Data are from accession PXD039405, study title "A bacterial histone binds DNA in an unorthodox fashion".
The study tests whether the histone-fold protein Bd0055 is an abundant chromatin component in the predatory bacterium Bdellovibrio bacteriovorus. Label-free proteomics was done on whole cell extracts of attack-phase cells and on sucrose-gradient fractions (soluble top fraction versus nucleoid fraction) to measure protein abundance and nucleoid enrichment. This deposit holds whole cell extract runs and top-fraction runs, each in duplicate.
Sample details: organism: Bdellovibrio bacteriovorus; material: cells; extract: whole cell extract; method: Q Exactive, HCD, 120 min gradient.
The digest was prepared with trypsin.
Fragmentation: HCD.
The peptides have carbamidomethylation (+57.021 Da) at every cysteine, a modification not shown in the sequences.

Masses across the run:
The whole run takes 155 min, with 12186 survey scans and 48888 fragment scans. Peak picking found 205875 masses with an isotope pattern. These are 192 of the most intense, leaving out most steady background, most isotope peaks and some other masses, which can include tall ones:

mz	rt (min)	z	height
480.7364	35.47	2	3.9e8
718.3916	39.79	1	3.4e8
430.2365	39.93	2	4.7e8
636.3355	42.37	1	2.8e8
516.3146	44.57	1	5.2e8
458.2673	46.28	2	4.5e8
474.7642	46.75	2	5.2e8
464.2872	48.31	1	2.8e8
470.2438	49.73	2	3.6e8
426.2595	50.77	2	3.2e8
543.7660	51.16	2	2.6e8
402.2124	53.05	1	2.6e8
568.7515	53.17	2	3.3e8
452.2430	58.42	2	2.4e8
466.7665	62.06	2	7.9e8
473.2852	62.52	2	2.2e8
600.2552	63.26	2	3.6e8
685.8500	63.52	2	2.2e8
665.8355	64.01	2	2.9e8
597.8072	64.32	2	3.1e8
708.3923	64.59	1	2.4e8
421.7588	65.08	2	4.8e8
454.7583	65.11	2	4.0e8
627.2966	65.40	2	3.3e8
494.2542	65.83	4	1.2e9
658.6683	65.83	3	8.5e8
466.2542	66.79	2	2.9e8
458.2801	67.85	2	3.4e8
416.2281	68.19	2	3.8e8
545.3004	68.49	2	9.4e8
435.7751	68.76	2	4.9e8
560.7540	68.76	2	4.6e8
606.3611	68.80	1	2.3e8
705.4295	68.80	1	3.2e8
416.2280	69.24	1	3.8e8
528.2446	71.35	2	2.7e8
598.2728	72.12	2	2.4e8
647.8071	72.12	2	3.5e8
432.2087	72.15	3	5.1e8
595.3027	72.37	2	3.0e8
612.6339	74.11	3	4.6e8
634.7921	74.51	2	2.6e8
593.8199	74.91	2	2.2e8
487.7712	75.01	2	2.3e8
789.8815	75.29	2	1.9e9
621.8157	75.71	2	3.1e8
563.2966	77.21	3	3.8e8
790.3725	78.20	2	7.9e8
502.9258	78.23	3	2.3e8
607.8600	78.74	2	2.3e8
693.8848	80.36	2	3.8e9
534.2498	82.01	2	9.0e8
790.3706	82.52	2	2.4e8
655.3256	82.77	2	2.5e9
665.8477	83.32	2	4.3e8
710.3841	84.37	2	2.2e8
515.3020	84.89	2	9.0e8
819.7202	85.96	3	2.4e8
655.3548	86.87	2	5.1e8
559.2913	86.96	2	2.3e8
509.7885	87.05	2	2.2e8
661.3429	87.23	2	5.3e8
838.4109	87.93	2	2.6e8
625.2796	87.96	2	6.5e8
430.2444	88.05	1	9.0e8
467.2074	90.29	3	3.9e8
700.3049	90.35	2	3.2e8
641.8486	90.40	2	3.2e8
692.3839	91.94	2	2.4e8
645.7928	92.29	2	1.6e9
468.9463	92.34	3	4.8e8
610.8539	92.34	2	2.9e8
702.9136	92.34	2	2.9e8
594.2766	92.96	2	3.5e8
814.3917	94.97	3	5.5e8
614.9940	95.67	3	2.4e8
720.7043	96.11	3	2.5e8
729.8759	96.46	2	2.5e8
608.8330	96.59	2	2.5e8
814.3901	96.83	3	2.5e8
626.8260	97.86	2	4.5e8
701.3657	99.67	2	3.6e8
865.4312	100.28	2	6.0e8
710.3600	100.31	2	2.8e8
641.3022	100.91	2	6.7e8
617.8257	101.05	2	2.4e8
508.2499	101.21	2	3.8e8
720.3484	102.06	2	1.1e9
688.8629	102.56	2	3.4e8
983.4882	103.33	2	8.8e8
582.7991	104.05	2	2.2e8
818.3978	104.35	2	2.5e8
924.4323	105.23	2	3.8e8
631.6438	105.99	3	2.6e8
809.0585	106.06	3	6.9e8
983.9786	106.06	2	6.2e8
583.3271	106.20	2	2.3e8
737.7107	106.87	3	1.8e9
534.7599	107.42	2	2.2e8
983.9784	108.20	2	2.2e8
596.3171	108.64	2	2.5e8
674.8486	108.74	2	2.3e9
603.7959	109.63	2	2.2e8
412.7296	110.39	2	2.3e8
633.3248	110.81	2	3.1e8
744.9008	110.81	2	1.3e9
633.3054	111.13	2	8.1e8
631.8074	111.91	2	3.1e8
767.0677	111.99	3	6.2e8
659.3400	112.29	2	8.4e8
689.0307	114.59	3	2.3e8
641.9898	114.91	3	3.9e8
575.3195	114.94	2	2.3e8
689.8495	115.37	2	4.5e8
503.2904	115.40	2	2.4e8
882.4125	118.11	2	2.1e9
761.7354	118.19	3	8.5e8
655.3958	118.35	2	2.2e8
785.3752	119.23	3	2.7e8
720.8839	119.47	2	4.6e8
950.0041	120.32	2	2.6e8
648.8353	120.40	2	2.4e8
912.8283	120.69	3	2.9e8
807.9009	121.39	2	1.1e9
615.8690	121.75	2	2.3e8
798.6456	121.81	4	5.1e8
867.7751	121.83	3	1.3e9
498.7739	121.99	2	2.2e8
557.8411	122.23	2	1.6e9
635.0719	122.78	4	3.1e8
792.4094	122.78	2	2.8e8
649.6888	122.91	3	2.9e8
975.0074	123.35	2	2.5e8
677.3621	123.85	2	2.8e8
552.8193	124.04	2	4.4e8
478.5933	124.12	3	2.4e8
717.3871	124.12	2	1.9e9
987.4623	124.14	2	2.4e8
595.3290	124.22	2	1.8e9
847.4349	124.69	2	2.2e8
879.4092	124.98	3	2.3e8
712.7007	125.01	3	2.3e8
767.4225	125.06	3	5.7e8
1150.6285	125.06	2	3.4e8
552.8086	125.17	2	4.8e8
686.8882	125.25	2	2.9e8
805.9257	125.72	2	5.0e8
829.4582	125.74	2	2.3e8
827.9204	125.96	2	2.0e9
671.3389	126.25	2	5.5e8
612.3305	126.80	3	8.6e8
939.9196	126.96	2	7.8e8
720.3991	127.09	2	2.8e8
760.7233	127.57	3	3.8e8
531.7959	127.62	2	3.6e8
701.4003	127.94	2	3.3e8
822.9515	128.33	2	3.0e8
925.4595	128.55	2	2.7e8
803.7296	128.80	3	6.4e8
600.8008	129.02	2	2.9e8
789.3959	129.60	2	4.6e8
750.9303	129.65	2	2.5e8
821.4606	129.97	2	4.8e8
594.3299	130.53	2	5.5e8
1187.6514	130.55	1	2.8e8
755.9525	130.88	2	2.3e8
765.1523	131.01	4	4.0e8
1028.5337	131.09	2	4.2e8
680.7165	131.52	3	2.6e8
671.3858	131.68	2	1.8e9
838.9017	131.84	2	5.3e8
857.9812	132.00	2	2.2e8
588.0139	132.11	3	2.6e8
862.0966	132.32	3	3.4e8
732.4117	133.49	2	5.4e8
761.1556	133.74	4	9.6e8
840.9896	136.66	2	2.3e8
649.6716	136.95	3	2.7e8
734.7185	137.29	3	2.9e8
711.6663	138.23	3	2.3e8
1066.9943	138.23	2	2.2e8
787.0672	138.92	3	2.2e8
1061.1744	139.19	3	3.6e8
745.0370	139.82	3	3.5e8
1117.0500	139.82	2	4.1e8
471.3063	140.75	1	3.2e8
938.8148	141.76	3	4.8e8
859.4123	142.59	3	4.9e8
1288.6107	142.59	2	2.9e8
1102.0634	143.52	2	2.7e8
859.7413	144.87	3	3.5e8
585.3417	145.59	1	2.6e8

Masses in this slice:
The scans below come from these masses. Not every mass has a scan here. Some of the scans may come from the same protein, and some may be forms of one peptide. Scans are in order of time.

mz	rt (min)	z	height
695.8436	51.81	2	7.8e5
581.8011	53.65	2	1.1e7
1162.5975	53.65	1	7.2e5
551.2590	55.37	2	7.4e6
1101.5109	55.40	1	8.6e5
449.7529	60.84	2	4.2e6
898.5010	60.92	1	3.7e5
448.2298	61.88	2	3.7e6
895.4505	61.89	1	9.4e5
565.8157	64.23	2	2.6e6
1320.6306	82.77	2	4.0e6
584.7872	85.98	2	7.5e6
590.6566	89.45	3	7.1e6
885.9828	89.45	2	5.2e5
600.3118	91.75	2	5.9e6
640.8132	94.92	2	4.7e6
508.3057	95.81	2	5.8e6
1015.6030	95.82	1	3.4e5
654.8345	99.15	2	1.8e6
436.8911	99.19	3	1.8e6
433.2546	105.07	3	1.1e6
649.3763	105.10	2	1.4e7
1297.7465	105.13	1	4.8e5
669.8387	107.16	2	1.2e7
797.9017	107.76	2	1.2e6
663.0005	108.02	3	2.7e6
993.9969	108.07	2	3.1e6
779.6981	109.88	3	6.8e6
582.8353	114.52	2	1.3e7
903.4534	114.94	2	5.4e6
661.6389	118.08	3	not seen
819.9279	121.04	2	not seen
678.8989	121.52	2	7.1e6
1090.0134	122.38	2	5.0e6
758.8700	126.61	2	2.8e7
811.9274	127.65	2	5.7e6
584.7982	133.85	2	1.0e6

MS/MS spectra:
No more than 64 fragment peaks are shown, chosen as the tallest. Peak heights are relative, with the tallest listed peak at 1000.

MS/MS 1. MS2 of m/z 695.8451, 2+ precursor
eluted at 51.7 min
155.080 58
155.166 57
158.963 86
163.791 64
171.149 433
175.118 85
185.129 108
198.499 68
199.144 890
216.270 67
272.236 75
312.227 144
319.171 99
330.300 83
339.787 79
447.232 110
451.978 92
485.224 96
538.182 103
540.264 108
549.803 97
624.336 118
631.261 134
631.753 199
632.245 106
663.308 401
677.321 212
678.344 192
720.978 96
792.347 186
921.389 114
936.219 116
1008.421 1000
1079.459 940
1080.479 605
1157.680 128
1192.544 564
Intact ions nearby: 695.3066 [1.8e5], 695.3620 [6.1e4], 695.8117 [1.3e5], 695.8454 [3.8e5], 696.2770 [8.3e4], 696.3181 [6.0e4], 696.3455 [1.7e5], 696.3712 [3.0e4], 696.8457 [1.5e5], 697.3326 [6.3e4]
Fragment ions:
171.15  a2
175.12  y1
185.13  int IA
199.14  b2
312.23  b3
319.17  y3
447.23  y4
677.32  y6
792.35  y7
921.39  y8
1008.42  y9
1079.46  y10
1192.54  y11
Possible identities:
1. VVIASEDTEQGSR - 99%

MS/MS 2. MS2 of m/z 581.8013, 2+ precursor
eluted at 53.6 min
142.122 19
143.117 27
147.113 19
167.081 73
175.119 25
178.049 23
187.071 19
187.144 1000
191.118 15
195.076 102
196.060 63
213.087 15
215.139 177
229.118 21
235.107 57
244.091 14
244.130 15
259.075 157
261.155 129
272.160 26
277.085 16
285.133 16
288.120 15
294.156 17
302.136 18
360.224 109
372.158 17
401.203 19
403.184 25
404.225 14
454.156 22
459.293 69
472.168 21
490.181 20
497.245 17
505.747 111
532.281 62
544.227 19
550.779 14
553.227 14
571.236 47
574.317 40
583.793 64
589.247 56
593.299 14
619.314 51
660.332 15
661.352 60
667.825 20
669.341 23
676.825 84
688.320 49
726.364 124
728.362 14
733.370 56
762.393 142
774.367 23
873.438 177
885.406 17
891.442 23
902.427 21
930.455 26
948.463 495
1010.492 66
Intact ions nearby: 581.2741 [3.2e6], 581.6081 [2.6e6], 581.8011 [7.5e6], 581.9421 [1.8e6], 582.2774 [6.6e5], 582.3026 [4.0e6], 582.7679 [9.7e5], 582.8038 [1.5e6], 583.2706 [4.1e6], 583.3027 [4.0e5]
Fragment ions:
147.11  y1
187.07  int GE
187.14  a2
215.14  b2
244.13  y2-NH3
261.16  y2
272.16  b3
288.12  int GET
302.14  int SDV
360.22  y3
401.20  b4
403.18  int TSDV
459.29  y4
574.32  y5
661.35  y6
762.39  y7
873.44  y8-H2O
891.44  y8
930.46  y9-H2O
948.46  y9
Possible identities:
1. TLGETSDVVNK - 99%
Probable co-eluting peptide: EM[Oxidation]LDAGVHFGHQTQR (3+), giving y1 175.12, b2 277.09, y3 404.23, y4 532.28, y5 669.34, y6 726.36, y8 1010.49

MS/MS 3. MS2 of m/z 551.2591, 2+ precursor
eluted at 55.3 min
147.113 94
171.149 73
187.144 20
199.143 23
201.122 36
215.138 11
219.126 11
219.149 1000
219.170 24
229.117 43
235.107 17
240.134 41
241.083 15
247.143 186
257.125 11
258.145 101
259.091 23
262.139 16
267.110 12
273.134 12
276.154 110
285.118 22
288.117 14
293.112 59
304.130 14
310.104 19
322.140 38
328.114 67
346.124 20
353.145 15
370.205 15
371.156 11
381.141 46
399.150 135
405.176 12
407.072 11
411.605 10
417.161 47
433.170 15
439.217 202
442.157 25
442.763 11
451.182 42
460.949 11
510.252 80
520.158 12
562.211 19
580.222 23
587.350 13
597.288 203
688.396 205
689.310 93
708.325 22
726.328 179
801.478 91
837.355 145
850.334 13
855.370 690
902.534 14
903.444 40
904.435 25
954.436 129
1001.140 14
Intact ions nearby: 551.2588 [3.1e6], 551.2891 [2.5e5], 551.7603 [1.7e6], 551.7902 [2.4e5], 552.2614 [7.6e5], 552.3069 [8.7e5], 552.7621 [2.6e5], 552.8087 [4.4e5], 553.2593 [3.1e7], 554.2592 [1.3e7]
Fragment ions:
147.11  y1
201.12  int VE-CO
219.15  a2
229.12  int VE
235.11  int AY
241.08  int EE-H2O
247.14  b2
258.15  y2-H2O
259.09  int EE
276.15  y2
288.12  int ESA
293.11  int YE
304.13  int SAY-H2O
322.14  int SAY
328.11  int EES-H2O
346.12  int EES
417.16  int EESA
439.22  y3
451.18  int ESAY
510.25  y4
597.29  y5
726.33  y6
837.36  y7-H2O
855.37  y7
954.44  y8
Possible identities:
1. FVEESAYEK - 99%

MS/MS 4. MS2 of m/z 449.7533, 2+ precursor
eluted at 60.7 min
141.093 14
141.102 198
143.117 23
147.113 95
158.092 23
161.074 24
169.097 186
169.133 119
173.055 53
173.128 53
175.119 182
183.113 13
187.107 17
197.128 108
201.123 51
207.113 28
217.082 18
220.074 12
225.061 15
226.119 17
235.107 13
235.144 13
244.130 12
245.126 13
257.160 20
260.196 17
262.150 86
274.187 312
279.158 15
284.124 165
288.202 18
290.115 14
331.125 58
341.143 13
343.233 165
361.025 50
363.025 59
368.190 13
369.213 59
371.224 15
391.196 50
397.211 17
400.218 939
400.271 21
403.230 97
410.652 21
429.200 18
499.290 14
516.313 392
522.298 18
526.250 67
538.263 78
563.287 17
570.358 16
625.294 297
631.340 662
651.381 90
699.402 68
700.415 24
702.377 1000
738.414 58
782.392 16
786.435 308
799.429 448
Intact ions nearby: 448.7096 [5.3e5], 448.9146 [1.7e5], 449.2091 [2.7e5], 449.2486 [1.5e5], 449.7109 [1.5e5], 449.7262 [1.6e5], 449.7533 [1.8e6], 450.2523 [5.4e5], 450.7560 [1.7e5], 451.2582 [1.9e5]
Fragment ions:
141.10  int PA-CO
158.09  y1-NH3
169.10  int PA
169.13  a2
175.12  y1
197.13  b2
257.16  y2-NH3
274.19  y2
284.12  int PAD
400.22  y7 2+
403.23  y3
429.20  int ADIE
499.29  y4-NH3
516.31  y4
526.25  int PADIE
631.34  y5
702.38  y6
799.43  y7
Possible identities:
1. VPADIEVR - 99%

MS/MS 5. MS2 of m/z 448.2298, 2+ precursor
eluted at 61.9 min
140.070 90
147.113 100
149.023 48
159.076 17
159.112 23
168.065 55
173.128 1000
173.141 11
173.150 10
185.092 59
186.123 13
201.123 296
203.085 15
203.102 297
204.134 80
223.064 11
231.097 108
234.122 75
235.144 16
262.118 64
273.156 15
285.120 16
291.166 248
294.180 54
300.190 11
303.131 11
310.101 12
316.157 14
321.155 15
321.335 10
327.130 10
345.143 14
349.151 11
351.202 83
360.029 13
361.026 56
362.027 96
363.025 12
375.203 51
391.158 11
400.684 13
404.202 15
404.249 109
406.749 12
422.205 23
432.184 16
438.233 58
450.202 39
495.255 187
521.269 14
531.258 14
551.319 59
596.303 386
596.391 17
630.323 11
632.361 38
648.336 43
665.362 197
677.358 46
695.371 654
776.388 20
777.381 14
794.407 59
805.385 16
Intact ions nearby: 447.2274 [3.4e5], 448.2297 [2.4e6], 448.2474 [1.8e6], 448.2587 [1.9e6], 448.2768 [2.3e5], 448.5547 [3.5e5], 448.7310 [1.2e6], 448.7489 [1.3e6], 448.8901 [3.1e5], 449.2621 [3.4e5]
Fragment ions:
147.11  y1
186.12  y2-H2O
203.10  a2
204.13  y2
231.10  b2
273.16  y3-H2O
291.17  y3
327.13  b3-H2O
345.14  b3
375.20  int NFL
391.16  int ENF
404.25  y4
551.32  y5
648.34  y6-NH3
665.36  y6
776.39  y7-H2O
777.38  y7-NH3
794.41  y7
Possible identities:
1. TENFLSGK - 99%
Probable co-eluting peptide: SIVTGSGFK (2+), giving b2 201.12, y2 294.18, b3 300.19, y3 351.20, y4 438.23, y5 495.26, y6 596.30, y7 695.37

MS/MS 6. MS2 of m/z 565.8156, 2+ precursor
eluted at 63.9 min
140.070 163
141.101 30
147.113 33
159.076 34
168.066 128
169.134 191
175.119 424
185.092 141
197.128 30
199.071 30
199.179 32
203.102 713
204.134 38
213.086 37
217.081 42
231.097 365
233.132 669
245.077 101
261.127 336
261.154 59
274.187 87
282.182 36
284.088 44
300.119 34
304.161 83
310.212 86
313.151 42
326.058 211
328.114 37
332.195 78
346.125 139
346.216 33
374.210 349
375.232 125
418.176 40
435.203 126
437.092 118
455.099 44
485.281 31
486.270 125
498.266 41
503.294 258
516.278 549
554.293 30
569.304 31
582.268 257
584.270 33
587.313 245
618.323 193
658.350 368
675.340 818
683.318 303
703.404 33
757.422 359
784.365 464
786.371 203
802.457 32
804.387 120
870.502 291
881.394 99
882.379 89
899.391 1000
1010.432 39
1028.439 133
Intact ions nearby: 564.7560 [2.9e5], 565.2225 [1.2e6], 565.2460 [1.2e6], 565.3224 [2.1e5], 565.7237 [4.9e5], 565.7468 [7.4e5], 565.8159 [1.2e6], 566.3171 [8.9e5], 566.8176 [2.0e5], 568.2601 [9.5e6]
Fragment ions:
147.11  y1
197.13  b2-CH4SO
204.13  y2
233.13  a2
261.13  b2
310.21  b3-CH4SO
313.15  int APSG
332.20  y4
346.22  a3
374.21  b3
498.27  y6-H2O
516.28  y6
569.30  y7-H2O
587.31  y7
658.35  y8
757.42  y9
870.50  y10
Possible identities:
1. M[Oxidation]IIVAAPSGAGK - 99%
Probable co-eluting peptide: TEDTTFMER (2+), giving y1 175.12, b2 231.10, y2 304.16, b3 346.13, y3 435.20, y4 582.27, y5 683.32, y6 784.37, y7 899.39, y8 1028.44

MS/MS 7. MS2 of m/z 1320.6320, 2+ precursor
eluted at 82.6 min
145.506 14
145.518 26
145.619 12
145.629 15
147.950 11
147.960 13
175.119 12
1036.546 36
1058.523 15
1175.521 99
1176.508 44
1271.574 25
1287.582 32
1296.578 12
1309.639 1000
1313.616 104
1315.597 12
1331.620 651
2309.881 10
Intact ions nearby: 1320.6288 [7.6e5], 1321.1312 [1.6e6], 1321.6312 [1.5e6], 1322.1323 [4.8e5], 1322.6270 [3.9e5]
Fragment ions: no assignments
Possible identities: no peptide assigned

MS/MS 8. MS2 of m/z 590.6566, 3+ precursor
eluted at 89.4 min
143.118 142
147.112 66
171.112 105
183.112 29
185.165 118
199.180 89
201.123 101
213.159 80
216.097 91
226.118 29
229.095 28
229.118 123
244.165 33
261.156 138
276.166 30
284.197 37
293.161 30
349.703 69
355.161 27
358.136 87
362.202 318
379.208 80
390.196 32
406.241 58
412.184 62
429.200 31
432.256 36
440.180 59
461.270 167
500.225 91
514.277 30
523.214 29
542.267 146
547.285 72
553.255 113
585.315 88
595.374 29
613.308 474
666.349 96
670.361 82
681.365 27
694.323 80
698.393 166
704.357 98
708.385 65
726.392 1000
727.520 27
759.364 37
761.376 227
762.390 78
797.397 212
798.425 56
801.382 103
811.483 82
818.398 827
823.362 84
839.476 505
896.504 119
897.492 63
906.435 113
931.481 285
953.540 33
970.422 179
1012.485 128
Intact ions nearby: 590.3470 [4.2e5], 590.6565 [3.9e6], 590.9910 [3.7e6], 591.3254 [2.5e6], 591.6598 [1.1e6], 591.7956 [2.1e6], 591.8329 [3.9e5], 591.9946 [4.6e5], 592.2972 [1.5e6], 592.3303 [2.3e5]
Fragment ions:
143.12  a2
147.11  y1
171.11  b2
183.11  int VT-H2O
201.12  int VT
216.10  int TN
229.12  int EV
261.16  y2
284.20  int ILG
358.14  int GGNE
362.20  y3
379.21  b4
461.27  y4
514.28  y10-NH3 2+
542.27  b5
585.32  a6
613.31  b6
698.39  a7
704.36  y6
708.39  b7-H2O
726.39  b7
761.38  y7
811.48  a8
818.40  y8
839.48  b8
931.48  y9
Possible identities:
1. LGAHYALILGGNEVTNK - 50%
2. IGAHYALILGGNEVTNK - 50%
Leucine and isoleucine cannot be told apart here.

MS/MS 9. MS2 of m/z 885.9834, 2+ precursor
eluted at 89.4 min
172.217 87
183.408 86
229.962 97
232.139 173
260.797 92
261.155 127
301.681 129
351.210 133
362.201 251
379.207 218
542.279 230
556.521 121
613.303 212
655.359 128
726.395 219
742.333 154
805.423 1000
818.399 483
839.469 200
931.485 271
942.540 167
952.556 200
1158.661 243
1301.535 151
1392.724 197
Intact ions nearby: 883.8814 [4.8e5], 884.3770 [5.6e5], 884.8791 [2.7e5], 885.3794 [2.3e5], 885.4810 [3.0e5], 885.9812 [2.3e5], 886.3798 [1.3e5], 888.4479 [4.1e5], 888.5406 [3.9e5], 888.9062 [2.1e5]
Fragment ions:
261.16  y2
351.21  a4
362.20  y3
379.21  b4
542.28  b5
613.30  b6
655.36  b13 2+
726.40  b7
818.40  y8
839.47  b8
931.49  y9
952.56  b9
Possible identities:
1. LGAHYALILGGNEVTNK with an M+1 precursor - 65%
2. IGAHYALILGGNEVTNK with an M+1 precursor - 30%
Leucine and isoleucine cannot be told apart here.

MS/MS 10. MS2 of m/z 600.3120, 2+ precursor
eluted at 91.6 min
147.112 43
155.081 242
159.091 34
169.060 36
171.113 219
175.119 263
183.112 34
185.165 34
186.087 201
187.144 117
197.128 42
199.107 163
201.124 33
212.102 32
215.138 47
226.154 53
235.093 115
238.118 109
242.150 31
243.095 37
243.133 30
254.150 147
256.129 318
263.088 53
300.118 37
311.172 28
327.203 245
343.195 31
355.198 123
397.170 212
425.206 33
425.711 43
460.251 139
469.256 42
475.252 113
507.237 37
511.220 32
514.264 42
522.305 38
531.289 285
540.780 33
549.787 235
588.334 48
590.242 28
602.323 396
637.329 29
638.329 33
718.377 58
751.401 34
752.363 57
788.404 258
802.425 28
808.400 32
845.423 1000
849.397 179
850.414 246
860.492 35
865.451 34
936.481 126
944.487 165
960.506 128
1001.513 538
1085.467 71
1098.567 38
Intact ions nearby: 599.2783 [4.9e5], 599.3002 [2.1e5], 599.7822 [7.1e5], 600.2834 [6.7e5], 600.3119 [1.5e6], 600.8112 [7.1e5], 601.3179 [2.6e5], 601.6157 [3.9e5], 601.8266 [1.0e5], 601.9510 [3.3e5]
Fragment ions:
155.08  int PG
159.09  W immonium
171.11  a2
175.12  y1
199.11  b2
238.12  b3-H2O
242.15  int AGI
254.15  int PGV
256.13  b3
311.17  int PGVG
327.20  a4
355.20  b4
460.25  y4
514.26  y5-NH3
531.29  y5
540.78  y11-H2O 2+
549.79  y11 2+
602.32  y6
788.40  y7
845.42  y8
944.49  y9
1001.51  y10
1098.57  y11
Possible identities:
1. TPGVGWAAGIDR - 99%

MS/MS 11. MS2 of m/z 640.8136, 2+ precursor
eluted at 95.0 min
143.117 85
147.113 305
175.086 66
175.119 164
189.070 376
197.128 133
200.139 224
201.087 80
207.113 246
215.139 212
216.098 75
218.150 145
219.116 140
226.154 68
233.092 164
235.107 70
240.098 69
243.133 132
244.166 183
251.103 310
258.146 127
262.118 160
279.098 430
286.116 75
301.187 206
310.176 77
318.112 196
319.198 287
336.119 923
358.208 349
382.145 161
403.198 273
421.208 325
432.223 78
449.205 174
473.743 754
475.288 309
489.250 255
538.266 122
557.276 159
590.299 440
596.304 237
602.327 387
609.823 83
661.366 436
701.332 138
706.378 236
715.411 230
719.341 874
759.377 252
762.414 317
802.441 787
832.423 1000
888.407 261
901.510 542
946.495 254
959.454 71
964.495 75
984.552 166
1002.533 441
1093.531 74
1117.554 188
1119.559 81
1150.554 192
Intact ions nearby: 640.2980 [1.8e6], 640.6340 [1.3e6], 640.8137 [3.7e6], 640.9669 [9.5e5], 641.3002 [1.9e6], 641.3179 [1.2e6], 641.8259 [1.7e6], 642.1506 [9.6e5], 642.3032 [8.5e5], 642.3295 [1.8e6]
Fragment ions:
147.11  y1
226.15  y2-H2O
244.17  y2
251.10  a2
279.10  b2
301.19  y3
318.11  b3-H2O
336.12  b3
358.21  y4
421.21  a4
449.21  b4
489.25  y5
590.30  y6
701.33  y7-H2O
719.34  y7
832.42  y8
1002.53  y10
1117.55  y11
Possible identities:
1. YDGLIETMGGPK - 99%

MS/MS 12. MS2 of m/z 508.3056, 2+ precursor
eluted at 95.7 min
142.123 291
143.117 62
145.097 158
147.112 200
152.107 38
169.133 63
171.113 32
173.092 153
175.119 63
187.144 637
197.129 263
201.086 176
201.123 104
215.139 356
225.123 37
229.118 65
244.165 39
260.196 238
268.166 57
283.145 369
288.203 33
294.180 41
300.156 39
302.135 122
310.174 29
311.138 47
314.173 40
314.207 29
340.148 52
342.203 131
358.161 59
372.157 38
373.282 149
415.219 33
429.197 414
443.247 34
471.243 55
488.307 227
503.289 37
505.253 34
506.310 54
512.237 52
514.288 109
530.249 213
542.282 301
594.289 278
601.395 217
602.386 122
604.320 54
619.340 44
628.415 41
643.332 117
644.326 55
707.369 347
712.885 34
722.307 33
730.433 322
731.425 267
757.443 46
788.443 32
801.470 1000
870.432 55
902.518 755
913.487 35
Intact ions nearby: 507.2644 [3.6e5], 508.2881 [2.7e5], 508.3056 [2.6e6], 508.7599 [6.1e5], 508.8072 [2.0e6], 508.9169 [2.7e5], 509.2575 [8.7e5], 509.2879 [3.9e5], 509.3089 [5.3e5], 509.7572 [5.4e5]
Fragment ions:
145.10  int TA-CO
147.11  y1
173.09  int TA
187.14  a2
197.13  b2-H2O
201.09  int AE
201.12  int ID-CO
215.14  b2
229.12  int ID
260.20  y2
268.17  b3-H2O
302.14  int TAE
314.17  int AEI
340.15  int EID-H2O
342.20  int IDI
358.16  int EID
373.28  y3
415.22  b4
429.20  int AEID
443.25  y8-NH3 2+
471.24  int EIDI
488.31  y4
601.40  y5
643.33  b6
730.43  y6
801.47  y7
902.52  y8
Possible identities:
1. ITAEIDIIK - 99%

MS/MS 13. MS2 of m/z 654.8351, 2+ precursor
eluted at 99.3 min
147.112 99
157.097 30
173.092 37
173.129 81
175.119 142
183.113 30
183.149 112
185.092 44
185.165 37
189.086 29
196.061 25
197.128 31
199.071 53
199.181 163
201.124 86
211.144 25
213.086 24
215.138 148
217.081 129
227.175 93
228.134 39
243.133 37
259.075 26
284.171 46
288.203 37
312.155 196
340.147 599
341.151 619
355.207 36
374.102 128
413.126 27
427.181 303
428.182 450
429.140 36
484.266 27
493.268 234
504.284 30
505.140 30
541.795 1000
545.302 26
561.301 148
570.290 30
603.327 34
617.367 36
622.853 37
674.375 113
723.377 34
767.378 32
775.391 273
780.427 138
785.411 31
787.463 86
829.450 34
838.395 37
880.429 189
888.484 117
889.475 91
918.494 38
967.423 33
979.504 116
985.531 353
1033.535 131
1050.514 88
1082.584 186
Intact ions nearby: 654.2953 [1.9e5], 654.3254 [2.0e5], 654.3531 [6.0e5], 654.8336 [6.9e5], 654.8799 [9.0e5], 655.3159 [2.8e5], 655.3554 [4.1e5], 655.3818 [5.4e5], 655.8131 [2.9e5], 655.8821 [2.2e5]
Fragment ions:
147.11  y1
189.09  a2
199.07  b2-H2O
217.08  b2
284.17  y2
312.16  b3-H2O
355.21  y3
603.33  y5
880.43  y7
979.50  y8
Possible identities:
1. DTLVNYFTAHK - 90%
Probable co-eluting peptide: LLPPITEEQIR (2+), giving y1 175.12, b2 227.18, y2 288.20, y4 545.30, y6 775.39, y8 985.53, y9 1082.58

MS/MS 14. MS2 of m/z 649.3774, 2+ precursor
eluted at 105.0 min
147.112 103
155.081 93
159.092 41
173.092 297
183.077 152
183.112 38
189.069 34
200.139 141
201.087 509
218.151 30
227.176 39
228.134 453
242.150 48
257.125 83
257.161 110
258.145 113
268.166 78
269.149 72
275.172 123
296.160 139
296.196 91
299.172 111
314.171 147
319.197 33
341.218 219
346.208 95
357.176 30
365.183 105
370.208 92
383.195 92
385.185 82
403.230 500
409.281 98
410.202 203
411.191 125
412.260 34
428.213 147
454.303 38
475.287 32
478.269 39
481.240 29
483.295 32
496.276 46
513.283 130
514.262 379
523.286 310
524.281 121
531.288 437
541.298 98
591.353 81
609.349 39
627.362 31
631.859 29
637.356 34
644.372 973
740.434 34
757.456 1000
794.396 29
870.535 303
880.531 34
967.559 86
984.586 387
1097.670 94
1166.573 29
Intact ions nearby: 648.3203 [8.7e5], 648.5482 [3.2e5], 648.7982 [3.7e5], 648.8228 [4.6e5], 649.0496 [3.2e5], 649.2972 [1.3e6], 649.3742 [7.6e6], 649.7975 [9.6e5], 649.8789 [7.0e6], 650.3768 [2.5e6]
Fragment ions:
147.11  y1
173.09  a2
183.08  b2-H2O
200.14  int LN-CO
201.09  b2
227.18  int LL
228.13  int LN
242.15  int IQ
257.13  int QGA
257.16  y2-H2O
258.15  y2-NH3
275.17  y2
296.16  b3-H2O
299.17  int ALN
314.17  b3
341.22  int LNL
346.21  y3
370.21  int IQGA
385.19  int QGAQ
403.23  y4
410.20  b4-H2O
411.19  b4-NH3
428.21  b4
454.30  int LNLL
514.26  y5-NH3
523.29  b5-H2O
531.29  y5
541.30  b5
637.36  b6-NH3
644.37  y6
740.43  y7-NH3
757.46  y7
870.54  y8
967.56  y9-NH3
984.59  y9
1097.67  y10
Possible identities:
1. EALNLLIQGAQK - 99%

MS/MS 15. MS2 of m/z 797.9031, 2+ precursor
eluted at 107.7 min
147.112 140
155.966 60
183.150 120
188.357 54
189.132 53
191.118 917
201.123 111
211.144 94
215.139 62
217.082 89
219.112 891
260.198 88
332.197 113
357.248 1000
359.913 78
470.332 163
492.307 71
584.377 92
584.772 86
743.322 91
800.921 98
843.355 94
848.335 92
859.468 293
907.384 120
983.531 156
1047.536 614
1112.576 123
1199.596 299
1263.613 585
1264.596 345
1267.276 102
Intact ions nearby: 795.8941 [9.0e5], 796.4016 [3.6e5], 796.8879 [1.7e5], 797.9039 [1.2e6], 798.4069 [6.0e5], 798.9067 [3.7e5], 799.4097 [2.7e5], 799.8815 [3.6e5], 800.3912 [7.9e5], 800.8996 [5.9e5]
Fragment ions:
147.11  y1
183.15  int LP-CO
191.12  a2
201.12  int IS
211.14  int LP
217.08  int SE
219.11  b2
260.20  y2
332.20  b3
357.25  y3
470.33  y4
584.38  y5
859.47  y7
983.53  y9-CH4SO
1047.54  y9
1112.58  y10-CH4SO
1263.61  y11
Possible identities:
1. AFISEGMM[Oxidation]QNLPLK - 95%

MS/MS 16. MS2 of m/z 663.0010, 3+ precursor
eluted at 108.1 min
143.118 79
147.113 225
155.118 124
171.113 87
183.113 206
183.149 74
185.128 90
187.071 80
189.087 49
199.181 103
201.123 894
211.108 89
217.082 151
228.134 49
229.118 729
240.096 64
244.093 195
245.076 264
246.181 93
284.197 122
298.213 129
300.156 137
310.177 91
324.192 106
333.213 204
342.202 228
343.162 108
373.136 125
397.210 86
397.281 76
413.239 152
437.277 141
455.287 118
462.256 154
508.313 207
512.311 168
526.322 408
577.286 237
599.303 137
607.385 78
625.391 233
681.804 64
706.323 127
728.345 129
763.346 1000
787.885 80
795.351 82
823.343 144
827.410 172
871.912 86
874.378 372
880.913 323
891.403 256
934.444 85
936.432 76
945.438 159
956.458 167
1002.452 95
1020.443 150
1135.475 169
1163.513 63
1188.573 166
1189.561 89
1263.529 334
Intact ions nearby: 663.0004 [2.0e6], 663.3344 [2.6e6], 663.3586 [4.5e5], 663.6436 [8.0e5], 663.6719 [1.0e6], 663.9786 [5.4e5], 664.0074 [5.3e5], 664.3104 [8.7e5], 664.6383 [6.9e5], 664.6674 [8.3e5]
Fragment ions:
143.12  int AV-CO
147.11  y1
171.11  int AV
185.13  int IA
187.07  int AD
189.09  int ES-CO
201.12  a2
211.11  b2-H2O
217.08  int ES
228.13  int VGA
229.12  b2
244.09  int GAD
245.08  int DE
246.18  y2
284.20  int IAV
298.21  int IIA
324.19  b3-H2O
333.21  y3
342.20  b3
343.16  int VGAD
373.14  int DEQ
397.28  int VIIA
437.28  b4-H2O
455.29  b4
462.26  y4
508.31  b5-H2O
526.32  b5
577.29  y5
607.39  b6-H2O
625.39  b6
681.80  y13 2+
706.32  y6
763.35  y7
874.38  y8-NH3
891.40  y8
1020.44  y9
1135.48  y10
1263.53  y12
Possible identities:
1. EVIIAVVGADEQGEDESVK - 99%

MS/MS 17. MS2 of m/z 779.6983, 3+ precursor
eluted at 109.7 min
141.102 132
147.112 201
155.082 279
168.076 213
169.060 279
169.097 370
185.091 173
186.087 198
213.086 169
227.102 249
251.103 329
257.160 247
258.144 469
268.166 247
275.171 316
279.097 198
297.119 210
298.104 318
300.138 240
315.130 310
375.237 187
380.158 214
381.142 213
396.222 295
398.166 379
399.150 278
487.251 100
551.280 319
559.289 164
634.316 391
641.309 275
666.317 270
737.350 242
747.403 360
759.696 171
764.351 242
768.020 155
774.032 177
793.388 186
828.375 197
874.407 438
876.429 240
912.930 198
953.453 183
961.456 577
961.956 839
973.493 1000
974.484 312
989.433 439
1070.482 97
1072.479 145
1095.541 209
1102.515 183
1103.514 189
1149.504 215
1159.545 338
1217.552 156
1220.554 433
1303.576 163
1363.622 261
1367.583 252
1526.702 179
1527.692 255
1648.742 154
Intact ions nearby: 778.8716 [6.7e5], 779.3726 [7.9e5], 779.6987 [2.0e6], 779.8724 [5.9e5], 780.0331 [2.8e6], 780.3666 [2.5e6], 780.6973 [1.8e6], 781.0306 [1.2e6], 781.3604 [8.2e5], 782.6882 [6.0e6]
Fragment ions:
147.11  y1
168.08  b2-H2O
169.06  b2-NH3
186.09  b2
257.16  y2-H2O
258.14  y2-NH3
268.17  int PGL
275.17  y2
297.12  b3-H2O
298.10  b3-NH3
315.13  b3
396.22  int PGLQ
398.17  b4-H2O
399.15  b4-NH3
551.28  y4
559.29  int PGLQY
666.32  y5
737.35  y6
774.03  prec-NH3 3+
793.39  b8-H2O
874.41  y7
912.93  y15 2+
961.46  y16 2+
961.96  y16 2+ M+1
989.43  y8
1070.48  b10-H2O
1102.52  y9
1103.51  y9 M+1
1217.55  b11-H2O
1363.62  y11
1526.70  y12
Possible identities:
1. QGETPGLQYNFIDHADFEQK - 99%

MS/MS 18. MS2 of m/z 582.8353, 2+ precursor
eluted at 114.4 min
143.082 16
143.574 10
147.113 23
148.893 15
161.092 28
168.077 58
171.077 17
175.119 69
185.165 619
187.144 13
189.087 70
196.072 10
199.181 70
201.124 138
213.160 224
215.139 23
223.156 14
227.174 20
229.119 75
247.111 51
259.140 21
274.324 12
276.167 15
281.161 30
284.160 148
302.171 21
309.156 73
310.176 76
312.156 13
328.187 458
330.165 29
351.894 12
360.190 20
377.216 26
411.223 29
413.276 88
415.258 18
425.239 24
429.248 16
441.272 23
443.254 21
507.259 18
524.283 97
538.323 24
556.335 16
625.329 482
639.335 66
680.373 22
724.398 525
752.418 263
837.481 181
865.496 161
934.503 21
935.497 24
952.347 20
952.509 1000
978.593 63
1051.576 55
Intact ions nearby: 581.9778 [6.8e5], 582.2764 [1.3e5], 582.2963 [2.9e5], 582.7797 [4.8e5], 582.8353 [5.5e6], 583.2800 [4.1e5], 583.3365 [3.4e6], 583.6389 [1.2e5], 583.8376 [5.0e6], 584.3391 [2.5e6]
Fragment ions:
175.12  y1
185.17  a2
201.12  int VT
213.16  b2
229.12  int DI
259.14  y2-NH3
276.17  y2
310.18  b3-H2O
328.19  b3
360.19  y3-NH3
377.22  y3
413.28  a4
441.27  b4
507.26  y4-NH3
524.28  y4
625.33  y5
724.40  y6
837.48  y7
934.50  y8-H2O
952.51  y8
1051.58  y9
Possible identities:
1. LVDIVTFTTR - 99%

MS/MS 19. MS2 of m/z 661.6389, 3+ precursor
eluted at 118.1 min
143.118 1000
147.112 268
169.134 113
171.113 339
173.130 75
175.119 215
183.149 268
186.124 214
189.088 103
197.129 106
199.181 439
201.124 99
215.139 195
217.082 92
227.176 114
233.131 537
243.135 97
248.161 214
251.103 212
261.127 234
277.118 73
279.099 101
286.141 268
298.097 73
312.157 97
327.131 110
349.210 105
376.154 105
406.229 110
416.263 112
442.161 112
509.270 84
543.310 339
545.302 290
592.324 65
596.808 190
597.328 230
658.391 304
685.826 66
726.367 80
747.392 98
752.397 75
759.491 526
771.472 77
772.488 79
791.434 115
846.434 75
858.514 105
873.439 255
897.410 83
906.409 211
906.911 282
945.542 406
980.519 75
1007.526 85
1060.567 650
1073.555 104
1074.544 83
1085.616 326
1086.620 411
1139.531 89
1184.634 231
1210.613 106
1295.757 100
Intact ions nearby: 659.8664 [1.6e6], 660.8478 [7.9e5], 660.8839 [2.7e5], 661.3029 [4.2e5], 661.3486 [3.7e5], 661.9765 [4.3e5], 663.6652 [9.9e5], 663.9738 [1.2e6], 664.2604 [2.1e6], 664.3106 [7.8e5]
Fragment ions:
143.12  a2
147.11  y1
171.11  b2
248.16  y2
286.14  b3
349.21  y3
442.16  int DYY
596.81  y10-H2O 2+
597.33  y5
685.83  y11 2+
726.37  y6
873.44  y7
906.41  y14 2+
906.91  y14 2+ M+1
1073.56  y9
1210.61  y10
Possible identities:
1. GLDYYCHTVFEFTTTK with an M+1 precursor - 99%

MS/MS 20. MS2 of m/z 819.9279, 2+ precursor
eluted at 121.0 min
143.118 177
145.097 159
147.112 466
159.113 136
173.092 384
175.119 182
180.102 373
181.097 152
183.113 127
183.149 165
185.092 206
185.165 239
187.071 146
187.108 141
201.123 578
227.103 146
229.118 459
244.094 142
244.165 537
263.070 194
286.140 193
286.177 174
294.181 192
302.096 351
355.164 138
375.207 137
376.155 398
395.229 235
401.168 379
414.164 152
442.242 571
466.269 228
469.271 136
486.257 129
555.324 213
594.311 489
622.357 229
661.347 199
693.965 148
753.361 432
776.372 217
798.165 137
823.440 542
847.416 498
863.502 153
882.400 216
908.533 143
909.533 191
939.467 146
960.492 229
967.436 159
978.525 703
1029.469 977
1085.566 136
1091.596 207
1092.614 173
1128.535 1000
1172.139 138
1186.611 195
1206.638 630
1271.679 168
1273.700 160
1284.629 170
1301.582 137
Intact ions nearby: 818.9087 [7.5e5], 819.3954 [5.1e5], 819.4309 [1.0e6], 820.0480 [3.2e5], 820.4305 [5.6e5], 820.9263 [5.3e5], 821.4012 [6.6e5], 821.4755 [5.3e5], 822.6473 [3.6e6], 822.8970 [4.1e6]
Fragment ions:
145.10  a2
147.11  y1
173.09  b2
286.18  b3
294.18  y2
376.16  int IM[Oxidation]D
395.23  y3
466.27  y4
622.36  y6
863.50  y8
978.53  y9
1091.60  y10
1206.64  y11
Possible identities:
1. TAIM[Oxidation]DIDIQGVATFK - 99%

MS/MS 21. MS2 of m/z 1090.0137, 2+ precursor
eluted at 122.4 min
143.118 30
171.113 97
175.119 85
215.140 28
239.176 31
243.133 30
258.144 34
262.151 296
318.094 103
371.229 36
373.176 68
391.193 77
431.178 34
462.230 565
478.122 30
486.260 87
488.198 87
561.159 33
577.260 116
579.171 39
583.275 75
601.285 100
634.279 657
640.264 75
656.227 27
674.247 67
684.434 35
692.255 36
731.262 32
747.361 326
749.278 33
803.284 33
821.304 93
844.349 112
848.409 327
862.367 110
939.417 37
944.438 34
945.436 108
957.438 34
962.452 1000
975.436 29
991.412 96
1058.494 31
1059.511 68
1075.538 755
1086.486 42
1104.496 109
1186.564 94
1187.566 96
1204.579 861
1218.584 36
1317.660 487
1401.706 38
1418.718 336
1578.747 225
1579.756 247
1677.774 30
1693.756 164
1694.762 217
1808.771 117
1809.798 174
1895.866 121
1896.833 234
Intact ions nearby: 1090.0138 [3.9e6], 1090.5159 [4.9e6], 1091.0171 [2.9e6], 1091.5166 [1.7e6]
Fragment ions:
143.12  a2
171.11  b2
175.12  y1
215.14  int TL
243.13  int LE
258.14  int GIS
262.15  y2
318.09  int SDD
371.23  b4
373.18  y3-H2O
391.19  y3
431.18  int ISDD
462.23  y4
478.12  int SDDC
486.26  b5
577.26  y5
583.28  b6-H2O
601.29  b6
634.28  y6
747.36  y7
844.35  b8-H2O
848.41  y8
862.37  b8
939.42  y17-H2O 2+
944.44  y9-H2O
945.44  y9-NH3
957.44  b9-H2O
962.45  y9
975.44  b9
1075.54  y10
1086.49  b10-H2O
1104.50  b10
1186.56  y11-H2O
1187.57  y11-NH3
1204.58  y11
1317.66  y12
1418.72  y13
1578.75  y14
1579.76  y14 M+1
1693.76  y15
1694.76  y15 M+1
1808.77  y16
Possible identities:
1. IGISDDCTLEINTLGDAESR - 99%

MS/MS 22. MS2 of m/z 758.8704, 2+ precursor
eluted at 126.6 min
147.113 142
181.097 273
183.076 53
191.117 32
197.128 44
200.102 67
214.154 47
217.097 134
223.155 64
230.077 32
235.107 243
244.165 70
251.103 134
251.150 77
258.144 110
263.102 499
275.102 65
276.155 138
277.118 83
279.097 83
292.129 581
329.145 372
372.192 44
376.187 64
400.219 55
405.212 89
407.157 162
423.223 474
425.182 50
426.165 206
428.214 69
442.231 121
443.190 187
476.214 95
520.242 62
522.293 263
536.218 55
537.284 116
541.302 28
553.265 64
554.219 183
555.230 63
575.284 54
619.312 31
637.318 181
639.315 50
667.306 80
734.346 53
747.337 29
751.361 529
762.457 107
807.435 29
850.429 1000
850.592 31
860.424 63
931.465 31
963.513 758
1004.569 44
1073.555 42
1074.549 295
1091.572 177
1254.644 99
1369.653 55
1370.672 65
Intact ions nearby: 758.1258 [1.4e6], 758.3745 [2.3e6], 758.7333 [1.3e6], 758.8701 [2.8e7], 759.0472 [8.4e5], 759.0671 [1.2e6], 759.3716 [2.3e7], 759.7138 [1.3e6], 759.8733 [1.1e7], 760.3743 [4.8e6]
Fragment ions:
147.11  y1
230.08  int ND
235.11  a2
251.10  int DY-CO
258.14  y2-H2O
263.10  b2
276.16  y2
277.12  int FE
279.10  int DY
292.13  int YQ
329.15  int VND
376.19  y6 2+
405.21  y3-H2O
407.16  int DYQ
423.22  y3
426.17  b3
428.21  int VNDV
442.23  int IVND
476.21  int NDVF
520.24  int DYQI
522.29  y4
536.22  b4-H2O
537.28  y9-H2O 2+
554.22  b4
619.31  y5-H2O
637.32  y5
639.32  a5
667.31  b5
751.36  y6
850.43  y7
963.51  y8
1073.56  y9-H2O
1074.55  y9-NH3
1091.57  y9
1254.64  y10
1369.65  y11
Possible identities:
1. FDYQIVNDVFEK - 99%

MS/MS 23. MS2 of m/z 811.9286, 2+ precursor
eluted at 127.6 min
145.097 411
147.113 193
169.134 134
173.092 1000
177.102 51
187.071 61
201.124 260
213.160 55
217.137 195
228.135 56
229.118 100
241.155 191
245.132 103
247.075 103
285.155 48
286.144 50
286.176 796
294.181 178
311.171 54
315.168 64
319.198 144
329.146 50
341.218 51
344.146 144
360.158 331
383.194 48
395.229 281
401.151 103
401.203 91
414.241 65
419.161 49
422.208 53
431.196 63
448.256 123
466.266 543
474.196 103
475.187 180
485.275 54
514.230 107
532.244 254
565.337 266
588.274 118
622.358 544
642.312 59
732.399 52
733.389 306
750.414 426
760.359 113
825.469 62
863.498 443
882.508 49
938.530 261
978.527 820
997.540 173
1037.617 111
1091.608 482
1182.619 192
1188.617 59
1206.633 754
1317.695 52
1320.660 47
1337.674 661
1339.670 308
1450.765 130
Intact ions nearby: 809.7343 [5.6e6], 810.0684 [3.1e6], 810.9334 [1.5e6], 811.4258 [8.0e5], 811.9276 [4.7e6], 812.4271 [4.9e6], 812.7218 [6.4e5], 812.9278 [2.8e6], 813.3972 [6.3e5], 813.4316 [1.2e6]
Against scan 20, the neutral mass is about 16.00 Da lighter. Recurring here: scan 20's y2, y3, y4, y6, y8, y9, y10 and y11.
Fragment ions:
145.10  a2
147.11  y1
173.09  b2
201.12  int DI-CO
217.14  int IM-CO
228.14  int GVA
229.12  int DI
245.13  int IM
247.08  int MD
285.16  int QGV
286.18  b3
294.18  y2
344.15  int DID
360.16  int IMD
395.23  y3
431.20  int AIMD
448.26  y4-H2O
466.27  y4
475.19  int MDID
514.23  b5-H2O
532.24  b5
565.34  y5
622.36  y6
732.40  y7-H2O
733.39  y7-NH3
750.41  y7
760.36  b7
863.50  y8
978.53  y9
1091.61  y10
1188.62  y11-H2O
1206.63  y11
1320.66  y12-NH3
1337.67  y12
1450.77  y13
Possible identities:
1. TAIMDIDIQGVATFK - 99%

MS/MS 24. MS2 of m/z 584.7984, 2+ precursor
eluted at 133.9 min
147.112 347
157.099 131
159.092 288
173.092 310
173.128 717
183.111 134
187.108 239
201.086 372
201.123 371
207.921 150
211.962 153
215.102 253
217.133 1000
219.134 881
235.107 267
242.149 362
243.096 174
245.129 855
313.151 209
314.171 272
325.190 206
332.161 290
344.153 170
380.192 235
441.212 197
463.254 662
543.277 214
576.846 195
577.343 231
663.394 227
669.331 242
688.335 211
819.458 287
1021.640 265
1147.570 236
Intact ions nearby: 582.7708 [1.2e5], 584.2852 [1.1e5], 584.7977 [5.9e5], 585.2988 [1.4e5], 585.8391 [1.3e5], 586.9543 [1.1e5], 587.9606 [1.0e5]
Fragment ions:
173.09  a2
201.09  b2
201.12  y2-H2O
219.13  y2
314.17  b3
332.16  int PFS
463.25  y4
543.28  b5
688.34  b6-H2O
Possible identities:
1. AELQTYPFSI - 99%

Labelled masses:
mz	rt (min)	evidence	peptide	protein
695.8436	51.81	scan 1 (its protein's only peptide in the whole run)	VVIASEDTEQGSR	Lipoprotein (Q6MKY7) (rests on one peptide)
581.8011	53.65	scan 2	TLGETSDVVNK	hisS
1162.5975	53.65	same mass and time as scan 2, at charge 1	TLGETSDVVNK	hisS
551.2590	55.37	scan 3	FVEESAYEK	hisS
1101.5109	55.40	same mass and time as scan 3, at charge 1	FVEESAYEK	hisS
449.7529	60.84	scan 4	VPADIEVR	gmk
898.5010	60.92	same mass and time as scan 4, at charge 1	VPADIEVR	gmk
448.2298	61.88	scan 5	TENFLSGK	hisS
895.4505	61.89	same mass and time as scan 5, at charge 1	TENFLSGK	hisS
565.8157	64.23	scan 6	M[Oxidation]IIVAAPSGAGK	gmk
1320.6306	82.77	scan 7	no label	-
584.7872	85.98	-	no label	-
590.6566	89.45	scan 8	LGAHYALILGGNEVTNK (I or L uncertain)	hisS
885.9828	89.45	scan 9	LGAHYALILGGNEVTNK with an M+1 precursor (I or L uncertain)	hisS
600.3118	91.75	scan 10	TPGVGWAAGIDR	hisS
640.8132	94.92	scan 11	YDGLIETMGGPK	hisS
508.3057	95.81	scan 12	ITAEIDIIK	Uncharacterized protein (Q6MLT1)
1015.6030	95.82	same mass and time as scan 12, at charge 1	ITAEIDIIK	Uncharacterized protein (Q6MLT1)
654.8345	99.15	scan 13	DTLVNYFTAHK	hisS
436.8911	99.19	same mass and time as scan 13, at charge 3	DTLVNYFTAHK	hisS
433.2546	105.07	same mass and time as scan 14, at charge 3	EALNLLIQGAQK	Uncharacterized protein (Q6MLT1)
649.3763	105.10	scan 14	EALNLLIQGAQK	Uncharacterized protein (Q6MLT1)
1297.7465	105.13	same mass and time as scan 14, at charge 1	EALNLLIQGAQK	Uncharacterized protein (Q6MLT1)
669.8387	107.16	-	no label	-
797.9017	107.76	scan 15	AFISEGMM[Oxidation]QNLPLK	hisS
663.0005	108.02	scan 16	EVIIAVVGADEQGEDESVK	hisS
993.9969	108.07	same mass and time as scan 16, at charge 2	EVIIAVVGADEQGEDESVK	hisS
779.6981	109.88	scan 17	QGETPGLQYNFIDHADFEQK	gmk
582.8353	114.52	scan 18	LVDIVTFTTR	gmk
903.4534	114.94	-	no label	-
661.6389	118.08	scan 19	GLDYYCHTVFEFTTTK with an M+1 precursor	hisS
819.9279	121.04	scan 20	TAIM[Oxidation]DIDIQGVATFK	gmk
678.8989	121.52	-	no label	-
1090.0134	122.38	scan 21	IGISDDCTLEINTLGDAESR	hisS
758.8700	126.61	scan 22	FDYQIVNDVFEK	gmk
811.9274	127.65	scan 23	TAIMDIDIQGVATFK	gmk
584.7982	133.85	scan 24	AELQTYPFSI	hisS

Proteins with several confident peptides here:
- Scans 2, 3, 5, 8, 9, 10, 11, 13, 15, 16, 19, 21 and 24: 12 peptides of Histidine--tRNA ligase (hisS, P60913). These scans cover residues 24-32, 55-65, 91-104, 155-174, 179-189, 260-275, 288-311, 325-343, 355-362, 373-389 and 407-416 of its 416 residues.
- Scans 4, 6, 17, 18, 20, 22 and 23: 6 peptides of Guanylate kinase (gmk, P60549). These scans cover residues 5-16, 30-39, 43-62, 95-109, 139-146 and 160-171 of its 185 residues.
- Scans 12 and 14: 2 peptides of Uncharacterized protein (Bd1924, Q6MLT1). These scans cover residues 55-66 and 103-111 of its 125 residues.